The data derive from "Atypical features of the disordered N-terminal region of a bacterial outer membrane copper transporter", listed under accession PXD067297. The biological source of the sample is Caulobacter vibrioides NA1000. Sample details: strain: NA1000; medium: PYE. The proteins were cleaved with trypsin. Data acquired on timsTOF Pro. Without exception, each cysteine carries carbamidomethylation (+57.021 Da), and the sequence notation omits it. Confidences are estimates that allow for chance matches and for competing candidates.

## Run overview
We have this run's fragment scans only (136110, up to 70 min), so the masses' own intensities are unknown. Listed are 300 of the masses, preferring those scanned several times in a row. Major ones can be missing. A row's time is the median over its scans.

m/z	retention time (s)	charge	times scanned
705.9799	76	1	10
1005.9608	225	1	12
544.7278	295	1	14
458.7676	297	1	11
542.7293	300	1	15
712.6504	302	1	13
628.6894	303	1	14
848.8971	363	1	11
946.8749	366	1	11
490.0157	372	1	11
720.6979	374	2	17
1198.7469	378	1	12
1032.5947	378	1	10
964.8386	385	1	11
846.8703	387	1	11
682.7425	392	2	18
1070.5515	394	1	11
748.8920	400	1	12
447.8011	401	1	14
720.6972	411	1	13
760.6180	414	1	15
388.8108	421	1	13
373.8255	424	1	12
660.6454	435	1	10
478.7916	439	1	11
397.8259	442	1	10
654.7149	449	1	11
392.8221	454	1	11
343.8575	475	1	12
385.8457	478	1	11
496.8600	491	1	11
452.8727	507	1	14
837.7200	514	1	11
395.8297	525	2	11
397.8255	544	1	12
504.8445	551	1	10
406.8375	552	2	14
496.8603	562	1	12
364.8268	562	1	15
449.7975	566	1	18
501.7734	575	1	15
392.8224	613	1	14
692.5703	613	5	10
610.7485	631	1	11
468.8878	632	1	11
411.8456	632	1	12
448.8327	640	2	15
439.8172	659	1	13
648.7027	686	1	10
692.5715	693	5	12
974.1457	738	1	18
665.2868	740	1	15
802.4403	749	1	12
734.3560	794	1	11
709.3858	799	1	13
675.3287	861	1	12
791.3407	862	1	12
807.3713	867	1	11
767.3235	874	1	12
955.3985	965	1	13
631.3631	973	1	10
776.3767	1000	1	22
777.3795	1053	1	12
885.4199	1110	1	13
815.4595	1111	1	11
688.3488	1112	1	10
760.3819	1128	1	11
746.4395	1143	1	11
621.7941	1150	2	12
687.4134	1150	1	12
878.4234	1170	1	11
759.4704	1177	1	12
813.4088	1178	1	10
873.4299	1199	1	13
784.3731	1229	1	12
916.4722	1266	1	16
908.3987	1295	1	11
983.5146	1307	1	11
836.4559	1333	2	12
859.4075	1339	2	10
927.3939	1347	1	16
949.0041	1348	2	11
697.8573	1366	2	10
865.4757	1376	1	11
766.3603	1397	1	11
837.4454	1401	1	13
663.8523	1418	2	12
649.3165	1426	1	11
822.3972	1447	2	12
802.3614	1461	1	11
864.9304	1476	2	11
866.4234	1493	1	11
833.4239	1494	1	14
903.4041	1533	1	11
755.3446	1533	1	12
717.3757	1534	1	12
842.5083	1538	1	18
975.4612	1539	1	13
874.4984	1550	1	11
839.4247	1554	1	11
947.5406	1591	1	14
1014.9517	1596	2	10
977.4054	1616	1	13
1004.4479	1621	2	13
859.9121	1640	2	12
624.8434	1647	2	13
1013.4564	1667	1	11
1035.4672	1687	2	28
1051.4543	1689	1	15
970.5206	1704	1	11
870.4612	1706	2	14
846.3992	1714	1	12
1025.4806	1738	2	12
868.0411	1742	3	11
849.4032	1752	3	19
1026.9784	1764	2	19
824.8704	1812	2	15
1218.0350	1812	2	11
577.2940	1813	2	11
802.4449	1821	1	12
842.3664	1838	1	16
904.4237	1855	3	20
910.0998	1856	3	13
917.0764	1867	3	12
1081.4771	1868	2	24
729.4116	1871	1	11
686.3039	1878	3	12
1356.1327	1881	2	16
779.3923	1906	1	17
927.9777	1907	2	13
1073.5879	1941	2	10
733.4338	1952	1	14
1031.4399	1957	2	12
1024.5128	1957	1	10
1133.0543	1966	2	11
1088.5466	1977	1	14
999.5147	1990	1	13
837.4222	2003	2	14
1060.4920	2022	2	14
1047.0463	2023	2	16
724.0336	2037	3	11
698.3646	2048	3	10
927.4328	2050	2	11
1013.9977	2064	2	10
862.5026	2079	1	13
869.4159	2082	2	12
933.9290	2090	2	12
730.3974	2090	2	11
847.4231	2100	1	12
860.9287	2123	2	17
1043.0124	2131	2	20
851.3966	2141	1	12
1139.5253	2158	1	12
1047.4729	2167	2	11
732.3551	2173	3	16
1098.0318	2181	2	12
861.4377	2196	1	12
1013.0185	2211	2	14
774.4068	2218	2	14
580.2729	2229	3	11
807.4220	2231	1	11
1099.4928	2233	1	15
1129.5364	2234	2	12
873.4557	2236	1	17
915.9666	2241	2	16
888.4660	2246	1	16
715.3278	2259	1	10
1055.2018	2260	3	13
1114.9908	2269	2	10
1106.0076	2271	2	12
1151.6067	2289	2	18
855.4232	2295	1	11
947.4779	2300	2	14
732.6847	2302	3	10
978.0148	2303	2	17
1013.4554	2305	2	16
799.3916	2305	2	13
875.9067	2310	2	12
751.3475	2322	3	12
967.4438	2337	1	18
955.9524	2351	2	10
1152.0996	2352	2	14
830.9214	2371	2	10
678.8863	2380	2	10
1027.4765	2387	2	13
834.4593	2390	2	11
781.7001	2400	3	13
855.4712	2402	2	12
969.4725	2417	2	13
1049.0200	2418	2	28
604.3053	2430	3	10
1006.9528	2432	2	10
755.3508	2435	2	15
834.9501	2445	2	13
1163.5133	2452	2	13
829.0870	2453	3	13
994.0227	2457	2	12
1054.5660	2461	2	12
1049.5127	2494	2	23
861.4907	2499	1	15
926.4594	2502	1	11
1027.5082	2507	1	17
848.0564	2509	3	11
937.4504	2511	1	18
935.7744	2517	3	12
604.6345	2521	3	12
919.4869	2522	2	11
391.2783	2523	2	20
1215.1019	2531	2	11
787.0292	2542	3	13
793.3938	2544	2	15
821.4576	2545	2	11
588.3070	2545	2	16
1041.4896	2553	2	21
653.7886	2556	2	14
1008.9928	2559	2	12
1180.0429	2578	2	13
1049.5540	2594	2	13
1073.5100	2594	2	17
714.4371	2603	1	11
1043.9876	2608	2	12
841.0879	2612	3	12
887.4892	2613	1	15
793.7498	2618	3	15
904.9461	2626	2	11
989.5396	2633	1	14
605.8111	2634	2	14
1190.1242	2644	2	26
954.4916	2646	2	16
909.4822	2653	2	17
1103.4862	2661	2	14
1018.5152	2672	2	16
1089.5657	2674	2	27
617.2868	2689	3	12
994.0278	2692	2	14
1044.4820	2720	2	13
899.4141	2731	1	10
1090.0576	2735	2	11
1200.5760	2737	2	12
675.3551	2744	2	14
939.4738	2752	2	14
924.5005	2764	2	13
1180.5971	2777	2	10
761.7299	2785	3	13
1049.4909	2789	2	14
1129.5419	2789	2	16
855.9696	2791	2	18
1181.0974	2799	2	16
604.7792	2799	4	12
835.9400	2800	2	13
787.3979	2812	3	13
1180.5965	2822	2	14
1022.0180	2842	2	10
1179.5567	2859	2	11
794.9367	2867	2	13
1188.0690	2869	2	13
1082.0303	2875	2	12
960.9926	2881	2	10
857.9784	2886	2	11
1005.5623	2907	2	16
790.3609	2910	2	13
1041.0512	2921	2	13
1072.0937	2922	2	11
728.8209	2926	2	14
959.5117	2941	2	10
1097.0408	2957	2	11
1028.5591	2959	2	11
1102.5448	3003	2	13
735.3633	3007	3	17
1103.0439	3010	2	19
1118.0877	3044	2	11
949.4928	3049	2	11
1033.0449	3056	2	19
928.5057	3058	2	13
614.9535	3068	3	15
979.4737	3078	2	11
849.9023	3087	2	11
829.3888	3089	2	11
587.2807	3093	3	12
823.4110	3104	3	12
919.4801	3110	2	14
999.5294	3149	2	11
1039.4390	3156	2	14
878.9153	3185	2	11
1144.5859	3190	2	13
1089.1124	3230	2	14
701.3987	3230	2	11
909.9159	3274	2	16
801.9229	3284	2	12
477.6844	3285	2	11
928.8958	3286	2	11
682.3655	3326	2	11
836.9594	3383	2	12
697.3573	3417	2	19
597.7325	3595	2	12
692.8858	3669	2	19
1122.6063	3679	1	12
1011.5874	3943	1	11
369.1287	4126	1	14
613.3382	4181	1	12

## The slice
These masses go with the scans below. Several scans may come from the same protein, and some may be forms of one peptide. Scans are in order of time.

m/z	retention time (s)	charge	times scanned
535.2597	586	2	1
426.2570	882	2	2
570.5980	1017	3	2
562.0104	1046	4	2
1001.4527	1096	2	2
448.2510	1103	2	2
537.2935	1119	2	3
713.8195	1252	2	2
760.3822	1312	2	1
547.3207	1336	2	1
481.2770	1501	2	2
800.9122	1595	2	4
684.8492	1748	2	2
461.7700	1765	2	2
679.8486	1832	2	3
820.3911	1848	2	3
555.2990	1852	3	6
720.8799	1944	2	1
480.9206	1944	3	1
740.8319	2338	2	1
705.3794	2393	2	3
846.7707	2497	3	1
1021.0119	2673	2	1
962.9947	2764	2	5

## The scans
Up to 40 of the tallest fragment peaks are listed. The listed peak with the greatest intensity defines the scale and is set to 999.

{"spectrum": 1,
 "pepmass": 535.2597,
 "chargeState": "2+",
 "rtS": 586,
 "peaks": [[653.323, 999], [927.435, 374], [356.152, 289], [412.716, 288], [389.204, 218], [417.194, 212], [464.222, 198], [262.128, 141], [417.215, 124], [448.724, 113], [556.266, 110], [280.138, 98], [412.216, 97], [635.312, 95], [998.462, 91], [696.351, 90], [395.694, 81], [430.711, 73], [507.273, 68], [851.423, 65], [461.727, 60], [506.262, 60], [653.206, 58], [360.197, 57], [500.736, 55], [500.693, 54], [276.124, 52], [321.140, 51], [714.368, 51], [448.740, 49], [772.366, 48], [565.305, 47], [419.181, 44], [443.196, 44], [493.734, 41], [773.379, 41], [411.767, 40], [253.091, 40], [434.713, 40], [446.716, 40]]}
Top candidate: AAHHPISHAE (confidence 99%)
Annotation: 262.13 (b3-H2O), 280.14 (b3), 356.15 (y3), 389.20 (a4), 395.69 (y7²⁺), 417.19 (b4), 417.22 (b8-H2O²⁺), 443.20 (y4), 461.73 (b9²⁺), 464.22 (y8²⁺), 556.27 (y5), 635.31 (y6-H2O), 653.32 (y6), 696.35 (b7-H2O), 714.37 (b7), 772.37 (y7-H2O), 851.42 (b8), 927.44 (y8), 998.46 (y9)

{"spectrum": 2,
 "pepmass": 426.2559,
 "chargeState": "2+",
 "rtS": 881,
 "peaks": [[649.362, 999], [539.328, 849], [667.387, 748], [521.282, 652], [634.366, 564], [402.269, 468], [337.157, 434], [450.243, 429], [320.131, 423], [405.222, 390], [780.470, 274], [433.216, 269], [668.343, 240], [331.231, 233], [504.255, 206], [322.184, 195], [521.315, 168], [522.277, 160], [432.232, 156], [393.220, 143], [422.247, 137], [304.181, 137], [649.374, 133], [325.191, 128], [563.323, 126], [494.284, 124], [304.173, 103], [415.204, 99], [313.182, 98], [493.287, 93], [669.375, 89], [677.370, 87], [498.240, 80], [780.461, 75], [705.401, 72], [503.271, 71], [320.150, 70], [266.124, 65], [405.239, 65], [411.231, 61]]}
Top candidate: ALQHAIAK (confidence 99%)
Annotation: 266.12 (QH internal), 313.18 (b3), 322.18 (HAI internal), 331.23 (y3), 393.22 (HAIA internal), 402.27 (y4), 422.25 (a4), 432.23 (b4-H2O), 433.22 (b4-NH3), 450.24 (b4), 493.29 (a5), 503.27 (b5-H2O), 504.26 (b5-NH3), 521.28 (b5), 539.33 (y5), 634.37 (b6), 667.39 (y6), 705.40 (b7), 780.47 (y7)

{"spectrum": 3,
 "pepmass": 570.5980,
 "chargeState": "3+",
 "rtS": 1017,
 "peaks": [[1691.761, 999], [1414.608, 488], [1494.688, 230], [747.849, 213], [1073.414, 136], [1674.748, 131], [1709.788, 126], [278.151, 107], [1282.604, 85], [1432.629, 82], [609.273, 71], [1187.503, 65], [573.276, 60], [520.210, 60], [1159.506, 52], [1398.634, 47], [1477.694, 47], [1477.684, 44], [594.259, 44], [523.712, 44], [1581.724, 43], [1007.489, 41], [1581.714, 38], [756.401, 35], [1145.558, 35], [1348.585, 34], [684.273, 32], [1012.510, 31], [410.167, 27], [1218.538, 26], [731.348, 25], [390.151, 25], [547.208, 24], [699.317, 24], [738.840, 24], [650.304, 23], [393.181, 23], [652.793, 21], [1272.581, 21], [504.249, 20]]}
Top candidate: QSPDHHHDHLIDMK (confidence 99%)
Annotation: 278.15 (y2), 390.15 (DHH internal), 393.18 (y3), 410.17 (b4-H2O), 573.28 (y9²⁺), 594.26 (b10-NH3²⁺), 650.30 (b11-H2O²⁺), 684.27 (b6-H2O), 699.32 (y11²⁺), 738.84 (y12-H2O²⁺), 747.85 (y12²⁺), 756.40 (y6), 1073.41 (b9-H2O), 1145.56 (y9), 1187.50 (b10-NH3), 1282.60 (y10), 1414.61 (b12-H2O), 1432.63 (b12), 1477.68 (y12-NH3), 1494.69 (y12), 1581.72 (y13)

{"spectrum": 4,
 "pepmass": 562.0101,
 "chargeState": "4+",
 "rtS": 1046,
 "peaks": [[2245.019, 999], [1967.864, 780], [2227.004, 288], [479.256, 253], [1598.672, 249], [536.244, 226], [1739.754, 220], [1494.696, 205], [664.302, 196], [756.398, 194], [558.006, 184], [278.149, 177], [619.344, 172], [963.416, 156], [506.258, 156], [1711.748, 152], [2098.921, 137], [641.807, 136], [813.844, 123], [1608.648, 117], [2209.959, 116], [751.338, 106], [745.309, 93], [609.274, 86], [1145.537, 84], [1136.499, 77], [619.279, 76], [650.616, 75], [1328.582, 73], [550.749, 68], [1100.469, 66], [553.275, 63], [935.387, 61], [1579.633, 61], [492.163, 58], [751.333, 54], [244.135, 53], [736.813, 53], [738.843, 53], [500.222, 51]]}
Against scan 3, this peptide measures about 535.24 Da heavier. Shared peaks include that scan's y2, y6, y9 and y12. Shifted by that mass: that scan's b12 to 1967.86 (b16 here).
Top candidate: SRYEQSPDHHHDHLIDMK (confidence 99%)
Annotation: 244.14 (b2), 278.15 (y2), 479.26 (DHLI internal), 506.26 (y4), 536.24 (b4), 550.75 (b9²⁺), 619.28 (b10²⁺), 619.34 (y5), 641.81 (y10²⁺), 664.30 (b5), 736.81 (b12-NH3²⁺), 738.84 (y12-H2O²⁺), 745.31 (b12²⁺), 751.34 (b6), 756.40 (y6), 813.84 (b13²⁺), 963.42 (b8), 1100.47 (b9), 1145.54 (y9), 1494.70 (y12), 1608.65 (b13-H2O), 1711.75 (a14), 1739.75 (b14), 1967.86 (b16), 2098.92 (b17), 2245.02 (precursor)

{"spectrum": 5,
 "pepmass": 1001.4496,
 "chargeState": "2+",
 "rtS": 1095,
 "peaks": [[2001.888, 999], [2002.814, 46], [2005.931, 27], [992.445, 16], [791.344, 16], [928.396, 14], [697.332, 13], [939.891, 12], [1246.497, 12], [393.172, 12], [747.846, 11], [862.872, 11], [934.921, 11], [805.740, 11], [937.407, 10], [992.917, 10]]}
Top candidate: YEQSPDHHHDHLIDMK (confidence 90%)
Annotation: 393.17 (a3), 747.85 (y12²⁺), 862.87 (b14²⁺), 928.40 (b15²⁺), 992.45 (precursor-H2O²⁺), 992.92 (precursor-NH3²⁺), 1246.50 (b10), 2001.89 (precursor)

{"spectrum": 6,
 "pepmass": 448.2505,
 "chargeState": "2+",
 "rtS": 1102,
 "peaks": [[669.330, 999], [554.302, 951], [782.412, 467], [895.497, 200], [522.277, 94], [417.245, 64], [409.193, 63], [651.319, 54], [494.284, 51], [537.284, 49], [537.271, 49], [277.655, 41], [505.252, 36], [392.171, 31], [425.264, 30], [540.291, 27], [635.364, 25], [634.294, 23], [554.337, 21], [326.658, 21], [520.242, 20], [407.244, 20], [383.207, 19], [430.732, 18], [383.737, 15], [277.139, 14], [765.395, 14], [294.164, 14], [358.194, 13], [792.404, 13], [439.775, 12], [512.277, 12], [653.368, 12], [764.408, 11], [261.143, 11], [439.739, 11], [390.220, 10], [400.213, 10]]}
Top candidate: LIDHRLE (confidence 99%)
Annotation: 261.14 (y2), 277.66 (y4²⁺), 294.16 (HR internal), 326.66 (y5-NH3²⁺), 400.21 (y3-NH3), 409.19 (DHR internal), 417.25 (y3), 439.74 (precursor-NH3²⁺), 522.28 (IDHR internal), 537.28 (y4-NH3), 554.30 (y4), 635.36 (b5), 651.32 (y5-H2O), 669.33 (y5), 764.41 (y6-H2O), 765.40 (y6-NH3), 782.41 (y6), 895.50 (precursor)

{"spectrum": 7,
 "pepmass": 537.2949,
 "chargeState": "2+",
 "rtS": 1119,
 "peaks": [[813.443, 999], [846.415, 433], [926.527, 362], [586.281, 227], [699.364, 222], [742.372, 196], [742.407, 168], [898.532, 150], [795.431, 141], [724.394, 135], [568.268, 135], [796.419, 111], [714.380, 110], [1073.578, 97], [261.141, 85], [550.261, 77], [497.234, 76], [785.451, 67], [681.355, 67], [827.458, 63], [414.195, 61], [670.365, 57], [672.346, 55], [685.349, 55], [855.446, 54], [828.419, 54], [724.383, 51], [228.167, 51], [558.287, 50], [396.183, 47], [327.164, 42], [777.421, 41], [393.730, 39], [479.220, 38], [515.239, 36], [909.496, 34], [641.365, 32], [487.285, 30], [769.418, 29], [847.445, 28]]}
Top candidate: VKPGTASTAIE (confidence 99%)
Annotation: 228.17 (b2), 261.14 (y2), 327.16 (PGTA internal), 414.20 (PGTAS internal), 641.37 (b7), 724.39 (b8-H2O), 742.41 (b8), 785.45 (a9), 795.43 (b9-H2O), 796.42 (b9-NH3), 813.44 (b9), 846.42 (y9), 898.53 (a10), 909.50 (b10-NH3), 926.53 (b10), 1073.58 (precursor)

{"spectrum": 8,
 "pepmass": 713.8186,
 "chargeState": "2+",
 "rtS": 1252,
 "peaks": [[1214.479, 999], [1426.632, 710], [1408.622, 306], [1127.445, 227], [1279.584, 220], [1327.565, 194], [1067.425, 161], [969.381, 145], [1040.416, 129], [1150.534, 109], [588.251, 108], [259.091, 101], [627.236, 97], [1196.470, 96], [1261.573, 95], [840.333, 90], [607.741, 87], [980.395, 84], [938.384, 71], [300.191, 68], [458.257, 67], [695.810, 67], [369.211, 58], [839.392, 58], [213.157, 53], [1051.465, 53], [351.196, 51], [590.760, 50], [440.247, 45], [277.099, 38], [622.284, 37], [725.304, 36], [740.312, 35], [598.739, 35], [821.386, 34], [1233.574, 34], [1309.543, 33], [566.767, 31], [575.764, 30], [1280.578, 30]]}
Top candidate: VLSSAEDHPDVEE (confidence 99%)
Annotation: 213.16 (b2), 259.09 (y2-H2O), 277.10 (y2), 300.19 (b3), 369.21 (b4-H2O), 440.25 (b5-H2O), 458.26 (b5), 566.77 (b11-H2O²⁺), 575.76 (b11²⁺), 588.25 (y5), 598.74 (y11-H2O²⁺), 607.74 (y11²⁺), 725.30 (y6), 821.39 (b8-H2O), 839.39 (b8), 840.33 (y7), 969.38 (y8), 1040.42 (y9), 1051.47 (b10), 1127.45 (y10), 1150.53 (b11), 1196.47 (y11-H2O), 1214.48 (y11), 1261.57 (b12-H2O), 1279.58 (b12), 1280.58 (b12 M+1), 1309.54 (y12-H2O), 1327.57 (y12), 1426.63 (precursor)

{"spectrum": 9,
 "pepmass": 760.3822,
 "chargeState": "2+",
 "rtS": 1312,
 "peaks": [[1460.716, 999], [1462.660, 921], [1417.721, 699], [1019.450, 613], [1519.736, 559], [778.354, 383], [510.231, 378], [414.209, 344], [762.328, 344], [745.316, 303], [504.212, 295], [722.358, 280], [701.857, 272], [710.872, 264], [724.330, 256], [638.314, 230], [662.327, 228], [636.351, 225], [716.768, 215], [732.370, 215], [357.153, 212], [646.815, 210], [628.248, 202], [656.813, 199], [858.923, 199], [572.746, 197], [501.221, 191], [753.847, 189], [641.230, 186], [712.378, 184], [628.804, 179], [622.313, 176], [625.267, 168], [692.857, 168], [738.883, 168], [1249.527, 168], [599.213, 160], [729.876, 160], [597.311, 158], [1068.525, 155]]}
Top candidate: no confident match

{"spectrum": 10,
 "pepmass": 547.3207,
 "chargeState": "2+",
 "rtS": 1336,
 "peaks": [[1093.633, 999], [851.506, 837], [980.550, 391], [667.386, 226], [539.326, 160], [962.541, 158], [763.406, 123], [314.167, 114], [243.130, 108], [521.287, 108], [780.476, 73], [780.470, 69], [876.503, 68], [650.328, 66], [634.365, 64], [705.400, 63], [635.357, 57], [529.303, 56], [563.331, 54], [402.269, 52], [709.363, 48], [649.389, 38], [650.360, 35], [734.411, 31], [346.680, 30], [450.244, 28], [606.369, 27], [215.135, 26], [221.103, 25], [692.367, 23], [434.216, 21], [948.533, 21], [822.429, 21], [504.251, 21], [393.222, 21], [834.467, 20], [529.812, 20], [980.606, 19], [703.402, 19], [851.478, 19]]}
Compared with scan 2, the neutral mass is about 242.13 Da heavier. Recurring here: that scan's y4, y5, y6 and y7. Shifted by that mass: that scan's b4 to 692.37 (b6 here), b5 to 763.41 (b7 here).
Top candidate: IEALQHAIAK (confidence 99%)
Annotation: 215.14 (a2), 243.13 (b2), 314.17 (b3), 393.22 (HAIA internal), 402.27 (y4), 450.24 (ALQH internal), 539.33 (y5), 650.36 (y6-NH3), 667.39 (y6), 692.37 (b6), 763.41 (b7), 780.47 (y7), 851.51 (y8), 962.54 (y9-H2O), 980.55 (y9), 1093.63 (precursor)

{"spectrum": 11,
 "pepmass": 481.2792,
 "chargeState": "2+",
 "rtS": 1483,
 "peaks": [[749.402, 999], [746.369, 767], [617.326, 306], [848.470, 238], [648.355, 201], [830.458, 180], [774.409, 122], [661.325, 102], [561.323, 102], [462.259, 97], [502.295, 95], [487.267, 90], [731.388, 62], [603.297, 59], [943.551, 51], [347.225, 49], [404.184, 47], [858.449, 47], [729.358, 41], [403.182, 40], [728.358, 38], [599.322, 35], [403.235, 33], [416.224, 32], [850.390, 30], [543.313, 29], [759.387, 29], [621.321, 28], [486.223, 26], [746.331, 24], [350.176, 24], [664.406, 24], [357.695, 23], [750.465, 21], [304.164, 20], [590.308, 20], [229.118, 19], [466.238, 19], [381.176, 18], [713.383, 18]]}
Top candidate: IVTSVDLSK (confidence 99%)
Annotation: 229.12 (DL internal), 347.23 (y3), 403.18 (TSVD internal), 416.22 (y8-NH3²⁺), 462.26 (y4), 543.31 (y5-H2O), 561.32 (y5), 648.36 (y6), 731.39 (y7-H2O), 749.40 (y7), 830.46 (y8-H2O), 848.47 (y8)

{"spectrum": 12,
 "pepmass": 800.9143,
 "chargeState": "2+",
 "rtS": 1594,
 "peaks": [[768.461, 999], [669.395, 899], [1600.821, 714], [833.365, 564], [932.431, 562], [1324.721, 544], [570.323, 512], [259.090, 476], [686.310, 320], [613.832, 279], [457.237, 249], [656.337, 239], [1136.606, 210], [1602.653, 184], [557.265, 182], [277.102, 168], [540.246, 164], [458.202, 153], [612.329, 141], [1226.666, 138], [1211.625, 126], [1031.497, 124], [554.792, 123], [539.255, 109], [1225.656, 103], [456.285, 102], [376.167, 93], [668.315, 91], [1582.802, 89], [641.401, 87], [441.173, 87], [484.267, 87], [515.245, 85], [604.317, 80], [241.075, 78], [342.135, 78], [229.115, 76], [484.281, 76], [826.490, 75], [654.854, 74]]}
Top candidate: NKDVIVVGGGNTAVEE (confidence 90%)
Annotation: 259.09 (y2-H2O), 277.10 (y2), 376.17 (y3), 457.24 (b4), 570.32 (b5), 604.32 (b13-H2O²⁺), 641.40 (a6), 669.40 (b6), 768.46 (b7), 833.37 (y9), 932.43 (y10), 1031.50 (y11), 1136.61 (b12-H2O), 1225.66 (b13), 1226.67 (b13 M+1), 1324.72 (b14), 1600.82 (precursor)

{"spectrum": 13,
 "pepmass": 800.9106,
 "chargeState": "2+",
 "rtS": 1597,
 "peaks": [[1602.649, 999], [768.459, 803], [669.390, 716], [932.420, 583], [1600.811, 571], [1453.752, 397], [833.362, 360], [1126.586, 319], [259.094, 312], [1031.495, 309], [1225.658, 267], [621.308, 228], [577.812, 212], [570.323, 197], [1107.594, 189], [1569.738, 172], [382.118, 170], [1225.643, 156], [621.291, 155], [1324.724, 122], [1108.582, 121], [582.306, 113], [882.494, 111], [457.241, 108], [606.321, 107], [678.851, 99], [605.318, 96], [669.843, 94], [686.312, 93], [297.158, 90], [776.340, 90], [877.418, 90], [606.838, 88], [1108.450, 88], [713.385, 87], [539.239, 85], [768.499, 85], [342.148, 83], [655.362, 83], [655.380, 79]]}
The same precursor as scan 12 and at about the same time. Shared peaks include scan 12's b5, b6, b7, b13, b14, y9, y10 and y11.
Top candidate: NKDVIVVGGGNTAVEE (confidence 99%)
Annotation: 259.09 (y2-H2O), 457.24 (b4), 570.32 (b5), 577.81 (b12²⁺), 669.39 (b6), 768.46 (b7), 776.34 (y8), 833.36 (y9), 882.49 (b9), 932.42 (y10), 1031.50 (y11), 1126.59 (y12-H2O), 1225.64 (y13-H2O), 1225.66 (b13), 1324.72 (b14), 1453.75 (b15), 1600.81 (precursor)

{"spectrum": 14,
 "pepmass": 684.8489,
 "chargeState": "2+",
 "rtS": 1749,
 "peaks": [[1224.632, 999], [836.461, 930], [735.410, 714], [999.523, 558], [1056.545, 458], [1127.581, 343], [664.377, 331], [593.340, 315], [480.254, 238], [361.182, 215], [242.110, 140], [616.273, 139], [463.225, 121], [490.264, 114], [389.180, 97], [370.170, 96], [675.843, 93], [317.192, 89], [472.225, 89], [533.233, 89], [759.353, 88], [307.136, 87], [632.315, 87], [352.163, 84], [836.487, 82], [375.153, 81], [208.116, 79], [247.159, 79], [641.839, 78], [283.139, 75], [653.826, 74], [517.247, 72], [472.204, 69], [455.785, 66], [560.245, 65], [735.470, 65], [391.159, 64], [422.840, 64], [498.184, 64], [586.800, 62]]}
Top candidate: SGPAGYTAAIYAAR (confidence 99%)
Annotation: 242.11 (b3), 283.14 (GPAG internal), 317.19 (y3), 352.16 (b5-H2O), 370.17 (b5), 389.18 (PAGY internal), 463.23 (y4-NH3), 480.25 (y4), 533.23 (b6), 593.34 (y5), 616.27 (b7-H2O), 664.38 (y6), 675.84 (precursor-H2O²⁺), 735.41 (y7), 836.46 (y8), 999.52 (y9), 1056.55 (y10), 1127.58 (y11), 1224.63 (y12)

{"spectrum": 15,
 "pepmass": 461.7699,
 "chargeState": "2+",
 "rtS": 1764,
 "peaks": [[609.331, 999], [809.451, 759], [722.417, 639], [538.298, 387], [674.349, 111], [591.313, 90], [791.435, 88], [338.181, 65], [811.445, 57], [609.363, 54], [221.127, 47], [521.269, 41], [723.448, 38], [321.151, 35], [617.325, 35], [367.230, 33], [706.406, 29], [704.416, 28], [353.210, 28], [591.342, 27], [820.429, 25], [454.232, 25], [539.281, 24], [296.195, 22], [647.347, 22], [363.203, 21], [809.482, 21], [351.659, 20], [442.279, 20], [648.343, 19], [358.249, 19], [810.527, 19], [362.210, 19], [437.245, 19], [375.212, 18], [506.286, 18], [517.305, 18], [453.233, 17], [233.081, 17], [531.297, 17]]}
Top candidate: ISIATVYR (confidence 99%)
Annotation: 296.20 (b3-H2O), 321.15 (y2-NH3), 338.18 (y2), 367.23 (b4-H2O), 437.25 (y3), 521.27 (y4-NH3), 538.30 (y4), 591.31 (y5-H2O), 609.33 (y5), 704.42 (y6-H2O), 722.42 (y6), 791.44 (y7-H2O), 809.45 (y7)

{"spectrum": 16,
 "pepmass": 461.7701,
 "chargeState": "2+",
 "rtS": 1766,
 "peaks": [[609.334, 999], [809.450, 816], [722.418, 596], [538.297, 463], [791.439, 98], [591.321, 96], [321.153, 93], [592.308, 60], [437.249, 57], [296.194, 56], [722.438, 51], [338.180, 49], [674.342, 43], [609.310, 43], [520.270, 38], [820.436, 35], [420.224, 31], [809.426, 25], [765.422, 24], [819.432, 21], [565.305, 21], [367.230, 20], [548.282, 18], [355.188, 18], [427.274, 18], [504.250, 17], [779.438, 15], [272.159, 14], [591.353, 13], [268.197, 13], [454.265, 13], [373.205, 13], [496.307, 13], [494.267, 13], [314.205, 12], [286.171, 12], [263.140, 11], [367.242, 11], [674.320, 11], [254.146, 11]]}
The same precursor as scan 15 and at about the same time. Recurring here: scan 15's y2, y3, y4, y5, y6 and y7.
Top candidate: ISIATVYR (confidence 99%)
Annotation: 263.14 (VY internal), 272.16 (SIA internal), 296.19 (b3-H2O), 314.21 (b3), 321.15 (y2-NH3), 338.18 (y2), 367.23 (b4-H2O), 373.21 (SIAT internal), 420.22 (y3-NH3), 437.25 (y3), 538.30 (y4), 591.32 (y5-H2O), 592.31 (y5-NH3), 609.33 (y5), 722.42 (y6), 791.44 (y7-H2O), 809.45 (y7)

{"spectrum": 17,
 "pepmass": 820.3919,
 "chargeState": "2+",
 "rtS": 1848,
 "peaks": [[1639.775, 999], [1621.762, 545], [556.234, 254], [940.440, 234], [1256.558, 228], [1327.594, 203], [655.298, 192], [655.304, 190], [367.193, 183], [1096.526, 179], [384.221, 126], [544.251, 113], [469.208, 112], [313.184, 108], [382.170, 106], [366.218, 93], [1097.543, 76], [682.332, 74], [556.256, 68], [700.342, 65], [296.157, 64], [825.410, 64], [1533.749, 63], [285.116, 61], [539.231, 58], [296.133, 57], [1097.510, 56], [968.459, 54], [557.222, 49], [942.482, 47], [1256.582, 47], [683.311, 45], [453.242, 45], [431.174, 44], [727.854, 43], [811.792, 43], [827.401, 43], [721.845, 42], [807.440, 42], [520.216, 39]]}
Top candidate: QALACGVDGIVSSPHE (confidence 50%); else QAIACGVDGIVSSPHE (confidence 50%)
Annotation (first sequence): 285.12 (y2), 296.16 (b3-NH3), 313.18 (b3), 366.22 (b4-H2O), 367.19 (b4-NH3), 382.17 (y3), 384.22 (b4), 469.21 (y4), 544.25 (b5), 556.23 (y5), 655.30 (y13-H2O²⁺), 655.30 (y6), 682.33 (b7-H2O), 683.31 (b7-NH3), 700.34 (b7), 825.41 (y8), 940.44 (y9), 968.46 (b10-NH3), 1096.53 (y11), 1256.56 (y12), 1327.59 (y13), 1639.78 (precursor)

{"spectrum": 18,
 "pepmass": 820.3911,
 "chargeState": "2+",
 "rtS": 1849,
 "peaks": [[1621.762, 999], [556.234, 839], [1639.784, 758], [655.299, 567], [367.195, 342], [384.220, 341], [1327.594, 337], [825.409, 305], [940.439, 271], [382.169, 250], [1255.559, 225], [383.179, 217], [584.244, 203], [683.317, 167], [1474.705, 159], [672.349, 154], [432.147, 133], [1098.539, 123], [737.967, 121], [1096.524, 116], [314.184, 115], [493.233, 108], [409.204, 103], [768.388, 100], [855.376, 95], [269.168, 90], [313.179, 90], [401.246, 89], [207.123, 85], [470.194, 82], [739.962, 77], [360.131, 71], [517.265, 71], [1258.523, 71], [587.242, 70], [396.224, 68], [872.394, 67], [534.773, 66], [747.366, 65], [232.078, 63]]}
Top candidate: QALACGVDGIVSSPHE (confidence 50%); else QAIACGVDGIVSSPHE (confidence 50%)
Annotation (first sequence): 367.20 (b4-NH3), 382.17 (y3), 384.22 (b4), 556.23 (y5), 584.24 (b6-NH3), 655.30 (y6), 683.32 (b7-NH3), 747.37 (y15-H2O²⁺), 768.39 (y7), 825.41 (y8), 855.38 (b9-NH3), 872.39 (b9), 940.44 (y9), 1096.52 (y11), 1327.59 (y13), 1474.71 (b15-H2O)

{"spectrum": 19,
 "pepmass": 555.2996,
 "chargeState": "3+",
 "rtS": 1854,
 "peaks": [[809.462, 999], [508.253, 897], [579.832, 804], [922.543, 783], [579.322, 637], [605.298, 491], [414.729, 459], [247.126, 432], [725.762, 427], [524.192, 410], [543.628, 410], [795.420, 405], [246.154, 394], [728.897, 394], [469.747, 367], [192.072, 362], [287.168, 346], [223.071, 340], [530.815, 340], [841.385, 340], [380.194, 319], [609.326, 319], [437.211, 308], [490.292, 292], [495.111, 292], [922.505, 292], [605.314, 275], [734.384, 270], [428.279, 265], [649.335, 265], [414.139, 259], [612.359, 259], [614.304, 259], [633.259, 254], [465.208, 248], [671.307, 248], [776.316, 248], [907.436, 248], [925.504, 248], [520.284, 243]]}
Top candidate: AHAIDPHISIATVYR (confidence 90%)
Annotation: 508.25 (b5), 520.28 (y4-H2O), 605.30 (b6), 605.31 (b12-H2O²⁺), 609.33 (y5), 809.46 (y7), 922.54 (y8)

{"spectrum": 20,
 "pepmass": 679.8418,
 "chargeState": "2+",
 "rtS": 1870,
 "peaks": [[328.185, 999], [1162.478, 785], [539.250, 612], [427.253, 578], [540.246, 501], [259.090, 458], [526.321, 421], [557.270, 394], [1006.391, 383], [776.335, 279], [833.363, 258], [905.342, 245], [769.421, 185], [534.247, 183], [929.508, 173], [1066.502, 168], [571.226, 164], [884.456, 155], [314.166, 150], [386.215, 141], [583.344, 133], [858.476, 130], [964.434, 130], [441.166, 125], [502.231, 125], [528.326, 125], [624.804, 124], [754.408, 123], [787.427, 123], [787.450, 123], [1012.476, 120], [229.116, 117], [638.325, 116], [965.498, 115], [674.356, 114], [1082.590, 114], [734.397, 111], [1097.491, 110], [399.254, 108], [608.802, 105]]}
Relative to scan 13, this peptide measures about 242.14 Da lighter. Recurring here: that scan's y8 and y9. Shifted by that mass: that scan's b5 to 328.19 (b3 here), b6 to 427.25 (b4 here), b7 to 526.32 (b5 here), b14 to 1082.59 (b12 here).
Top candidate: DVIVVGGGNTAVEE (confidence 90%)
Annotation: 259.09 (y2-H2O), 328.19 (b3), 427.25 (b4), 526.32 (b5), 583.34 (b6), 776.34 (y8), 833.36 (y9), 965.50 (b11-H2O), 1082.59 (b12)

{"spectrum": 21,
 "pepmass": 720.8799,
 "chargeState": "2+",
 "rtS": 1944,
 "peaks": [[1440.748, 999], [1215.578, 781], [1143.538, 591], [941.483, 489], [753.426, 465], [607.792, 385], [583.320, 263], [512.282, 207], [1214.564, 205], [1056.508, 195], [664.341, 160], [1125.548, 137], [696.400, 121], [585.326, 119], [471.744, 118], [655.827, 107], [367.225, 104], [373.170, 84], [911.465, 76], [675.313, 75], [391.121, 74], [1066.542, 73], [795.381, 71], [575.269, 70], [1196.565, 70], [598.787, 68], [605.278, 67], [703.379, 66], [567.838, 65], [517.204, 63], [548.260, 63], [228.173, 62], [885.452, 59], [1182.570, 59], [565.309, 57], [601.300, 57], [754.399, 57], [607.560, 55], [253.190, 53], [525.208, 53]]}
Top candidate: LLASDGMGLAHDLK (confidence 99%)
Annotation: 367.23 (b4-H2O), 512.28 (y4), 565.31 (y5-H2O), 583.32 (y5), 598.79 (y12-H2O²⁺), 607.79 (y12²⁺), 655.83 (y13-NH3²⁺), 664.34 (y13²⁺), 696.40 (y6), 753.43 (y7), 911.47 (b10-H2O), 941.48 (y9), 1056.51 (y10), 1066.54 (b11), 1125.55 (y11-H2O), 1143.54 (y11), 1196.57 (y12-H2O), 1214.56 (y12), 1440.75 (precursor)

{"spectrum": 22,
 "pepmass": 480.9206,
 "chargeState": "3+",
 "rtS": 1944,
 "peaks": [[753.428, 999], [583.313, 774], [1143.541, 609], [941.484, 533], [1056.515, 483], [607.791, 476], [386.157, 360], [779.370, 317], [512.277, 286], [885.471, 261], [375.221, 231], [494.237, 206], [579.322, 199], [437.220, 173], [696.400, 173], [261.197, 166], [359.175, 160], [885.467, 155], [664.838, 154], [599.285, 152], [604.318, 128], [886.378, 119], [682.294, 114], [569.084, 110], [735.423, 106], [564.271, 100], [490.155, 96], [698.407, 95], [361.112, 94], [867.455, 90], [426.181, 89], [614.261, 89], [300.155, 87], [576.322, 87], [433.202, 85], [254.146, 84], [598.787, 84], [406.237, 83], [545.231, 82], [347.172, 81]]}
The same neutral mass as scan 21, in a different charge state and at about the same time. Shared peaks include scan 21's y4, y5, y6, y7, y9, y10, y11 and y12²⁺.
Top candidate: LLASDGMGLAHDLK (confidence 99%)
Annotation: 359.18 (GMGL internal), 375.22 (y3), 512.28 (y4), 583.31 (y5), 598.79 (y12-H2O²⁺), 599.29 (y12-NH3²⁺), 607.79 (y12²⁺), 696.40 (y6), 753.43 (y7), 941.48 (y9), 1056.52 (y10), 1143.54 (y11)

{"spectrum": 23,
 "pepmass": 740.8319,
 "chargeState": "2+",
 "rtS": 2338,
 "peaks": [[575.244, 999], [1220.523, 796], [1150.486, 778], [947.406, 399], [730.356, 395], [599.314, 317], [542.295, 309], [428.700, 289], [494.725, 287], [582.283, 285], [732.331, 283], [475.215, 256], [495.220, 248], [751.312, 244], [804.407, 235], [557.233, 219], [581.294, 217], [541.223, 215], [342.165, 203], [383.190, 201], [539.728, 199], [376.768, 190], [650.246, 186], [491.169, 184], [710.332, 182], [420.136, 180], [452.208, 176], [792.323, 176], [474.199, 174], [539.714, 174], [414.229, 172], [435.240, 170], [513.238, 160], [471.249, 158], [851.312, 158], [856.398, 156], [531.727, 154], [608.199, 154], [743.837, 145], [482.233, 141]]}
Top candidate: QAVTAAGMGCMAALE (confidence 90%)
Annotation: 383.19 (b4-NH3), 420.14 (GCMA internal), 542.30 (b6), 582.28 (b7-NH3), 599.31 (b7), 730.36 (b8), 751.31 (y7), 947.41 (b10), 1220.52 (b13)

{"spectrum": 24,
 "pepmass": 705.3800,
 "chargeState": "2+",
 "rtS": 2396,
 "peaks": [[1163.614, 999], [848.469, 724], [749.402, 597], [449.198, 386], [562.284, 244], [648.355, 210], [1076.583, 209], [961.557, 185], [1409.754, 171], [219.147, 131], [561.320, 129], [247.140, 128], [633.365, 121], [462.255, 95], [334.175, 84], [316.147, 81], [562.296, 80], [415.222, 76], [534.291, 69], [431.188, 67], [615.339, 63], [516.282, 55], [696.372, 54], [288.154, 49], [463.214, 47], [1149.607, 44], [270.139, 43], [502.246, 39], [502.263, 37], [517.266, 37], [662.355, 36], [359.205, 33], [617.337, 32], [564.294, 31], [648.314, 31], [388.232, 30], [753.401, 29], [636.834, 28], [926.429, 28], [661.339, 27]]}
Compared with scan 11, this peptide measures about 448.20 Da heavier. The peaks in common include scan 11's y4, y5, y6, y7 and y8.
Top candidate: FVSDIVTSVDLSK (confidence 99%)
Annotation: 219.15 (a2), 247.14 (b2), 288.15 (VTS internal), 316.15 (SDI internal), 334.18 (b3), 431.19 (b4-H2O), 449.20 (b4), 462.26 (y4), 534.29 (a5), 561.32 (y5), 562.28 (b5), 648.36 (y6), 696.37 (precursor-H2O²⁺), 749.40 (y7), 848.47 (y8), 961.56 (y9), 1076.58 (y10), 1163.61 (y11), 1409.75 (precursor)

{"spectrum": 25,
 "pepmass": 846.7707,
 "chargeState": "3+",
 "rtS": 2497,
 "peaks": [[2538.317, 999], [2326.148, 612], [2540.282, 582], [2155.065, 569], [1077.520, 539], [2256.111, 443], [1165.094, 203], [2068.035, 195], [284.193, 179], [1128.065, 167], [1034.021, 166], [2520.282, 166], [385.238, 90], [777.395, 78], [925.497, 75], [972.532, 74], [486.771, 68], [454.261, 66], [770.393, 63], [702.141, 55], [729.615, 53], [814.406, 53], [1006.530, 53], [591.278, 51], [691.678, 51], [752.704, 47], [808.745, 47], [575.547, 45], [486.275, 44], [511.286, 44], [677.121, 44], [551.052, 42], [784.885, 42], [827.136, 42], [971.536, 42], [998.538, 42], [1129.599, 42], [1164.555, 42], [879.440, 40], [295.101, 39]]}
Top candidate: VLATSGCDLLTVHAEPQVMQAAVK (confidence 90%)
Annotation: 284.19 (b3), 385.24 (b4), 454.26 (b5-H2O), 486.28 (y9²⁺), 511.29 (b6-H2O), 925.50 (y17²⁺), 971.54 (y9), 1034.02 (y19²⁺), 1077.52 (y20²⁺), 1128.07 (y21²⁺), 2326.15 (y22), 2538.32 (precursor)

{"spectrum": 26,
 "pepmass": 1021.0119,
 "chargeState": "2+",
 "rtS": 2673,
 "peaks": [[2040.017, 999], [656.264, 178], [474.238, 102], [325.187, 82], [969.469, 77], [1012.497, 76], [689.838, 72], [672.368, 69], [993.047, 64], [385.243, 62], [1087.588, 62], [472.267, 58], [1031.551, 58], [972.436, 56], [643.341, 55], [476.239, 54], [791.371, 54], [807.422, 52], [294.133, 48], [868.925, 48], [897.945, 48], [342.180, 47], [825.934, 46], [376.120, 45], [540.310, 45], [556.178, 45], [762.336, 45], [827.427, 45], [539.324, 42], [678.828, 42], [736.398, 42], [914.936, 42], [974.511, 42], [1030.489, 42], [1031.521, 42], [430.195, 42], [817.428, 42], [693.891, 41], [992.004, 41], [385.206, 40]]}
Top candidate: VLATSGCDLLTVHAEPQVM (confidence 60%)
Annotation: 385.24 (b4), 472.27 (b5), 474.24 (y4), 914.94 (y17²⁺), 1012.50 (precursor-NH3²⁺)

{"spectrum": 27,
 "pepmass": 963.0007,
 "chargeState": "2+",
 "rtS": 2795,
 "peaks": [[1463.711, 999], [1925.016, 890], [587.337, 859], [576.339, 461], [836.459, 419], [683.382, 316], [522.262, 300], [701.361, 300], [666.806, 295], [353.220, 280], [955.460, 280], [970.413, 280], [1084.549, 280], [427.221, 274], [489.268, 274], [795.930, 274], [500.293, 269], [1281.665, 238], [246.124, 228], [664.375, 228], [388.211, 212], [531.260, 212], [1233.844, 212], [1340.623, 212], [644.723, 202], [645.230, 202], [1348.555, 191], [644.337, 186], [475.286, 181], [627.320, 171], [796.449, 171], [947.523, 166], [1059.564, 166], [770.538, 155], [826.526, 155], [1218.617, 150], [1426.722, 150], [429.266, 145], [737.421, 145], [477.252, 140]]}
Top candidate: CLIIGSGPAGYTAAIYAAR (confidence 90%)
Annotation: 246.12 (a2), 500.29 (b4), 644.34 (b6), 664.38 (y6), 701.36 (b7), 836.46 (y8), 1281.67 (y13)

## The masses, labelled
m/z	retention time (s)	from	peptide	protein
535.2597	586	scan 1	AAHHPISHAE	Thioredoxin reductase (A0A0H3CAF0)
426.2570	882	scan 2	ALQHAIAK	fur
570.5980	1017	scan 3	QSPDHHHDHLIDMK	fur
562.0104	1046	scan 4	SRYEQSPDHHHDHLIDMK	fur
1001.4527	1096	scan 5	YEQSPDHHHDHLIDMK	fur
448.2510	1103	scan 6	LIDHRLE	fur
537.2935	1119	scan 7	VKPGTASTAIE	Thioredoxin reductase (A0A0H3CAF0)
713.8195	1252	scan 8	VLSSAEDHPDVEE	fur
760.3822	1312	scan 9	unlabelled	-
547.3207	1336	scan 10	IEALQHAIAK	fur
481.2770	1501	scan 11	IVTSVDLSK	Thioredoxin reductase (A0A0H3CAF0)
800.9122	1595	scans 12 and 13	NKDVIVVGGGNTAVEE	Thioredoxin reductase (A0A0H3CAF0)
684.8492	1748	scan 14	SGPAGYTAAIYAAR	Thioredoxin reductase (A0A0H3CAF0)
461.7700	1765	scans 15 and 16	ISIATVYR	fur
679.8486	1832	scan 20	DVIVVGGGNTAVEE	Thioredoxin reductase (A0A0H3CAF0)
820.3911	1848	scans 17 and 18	QALACGVDGIVSSPHE (I or L uncertain)	pyrF
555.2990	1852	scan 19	AHAIDPHISIATVYR	fur
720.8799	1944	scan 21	LLASDGMGLAHDLK	pyrF
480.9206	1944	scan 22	LLASDGMGLAHDLK	pyrF
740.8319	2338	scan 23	QAVTAAGMGCMAALE	Thioredoxin reductase (A0A0H3CAF0)
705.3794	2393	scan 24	FVSDIVTSVDLSK	Thioredoxin reductase (A0A0H3CAF0)
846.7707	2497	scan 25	VLATSGCDLLTVHAEPQVMQAAVK	pyrF
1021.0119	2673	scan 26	VLATSGCDLLTVHAEPQVM (uncertain)	pyrF, if the peptide is right
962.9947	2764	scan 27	CLIIGSGPAGYTAAIYAAR	Thioredoxin reductase (A0A0H3CAF0)

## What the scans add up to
- Scans 1, 7, 11, 12, 13, 14, 20, 23, 24 and 27: 9 peptides of Thioredoxin reductase (CCNA_02964, A0A0H3CAF0). These scans cover residues 11-29, 82-94, 149-164, 268-278, 293-307 and 319-328 of its 335 residues.
- Scans 2, 3, 4, 5, 6, 8, 10, 15, 16 and 19: 9 peptides of Ferric uptake regulation protein (fur, A0A0H3C2M1). These scans cover residues 25-37, 42-56, 77-94, 106-115 and 121-127 of its 135 residues.
- Scans 17, 18, 21, 22 and 25: 3 peptides of Orotidine 5'-phosphate decarboxylase (pyrF, B8GXJ5). These scans cover residues 39-52, 77-100 and 142-157 of its 233 residues. Scan 26 may belong here too.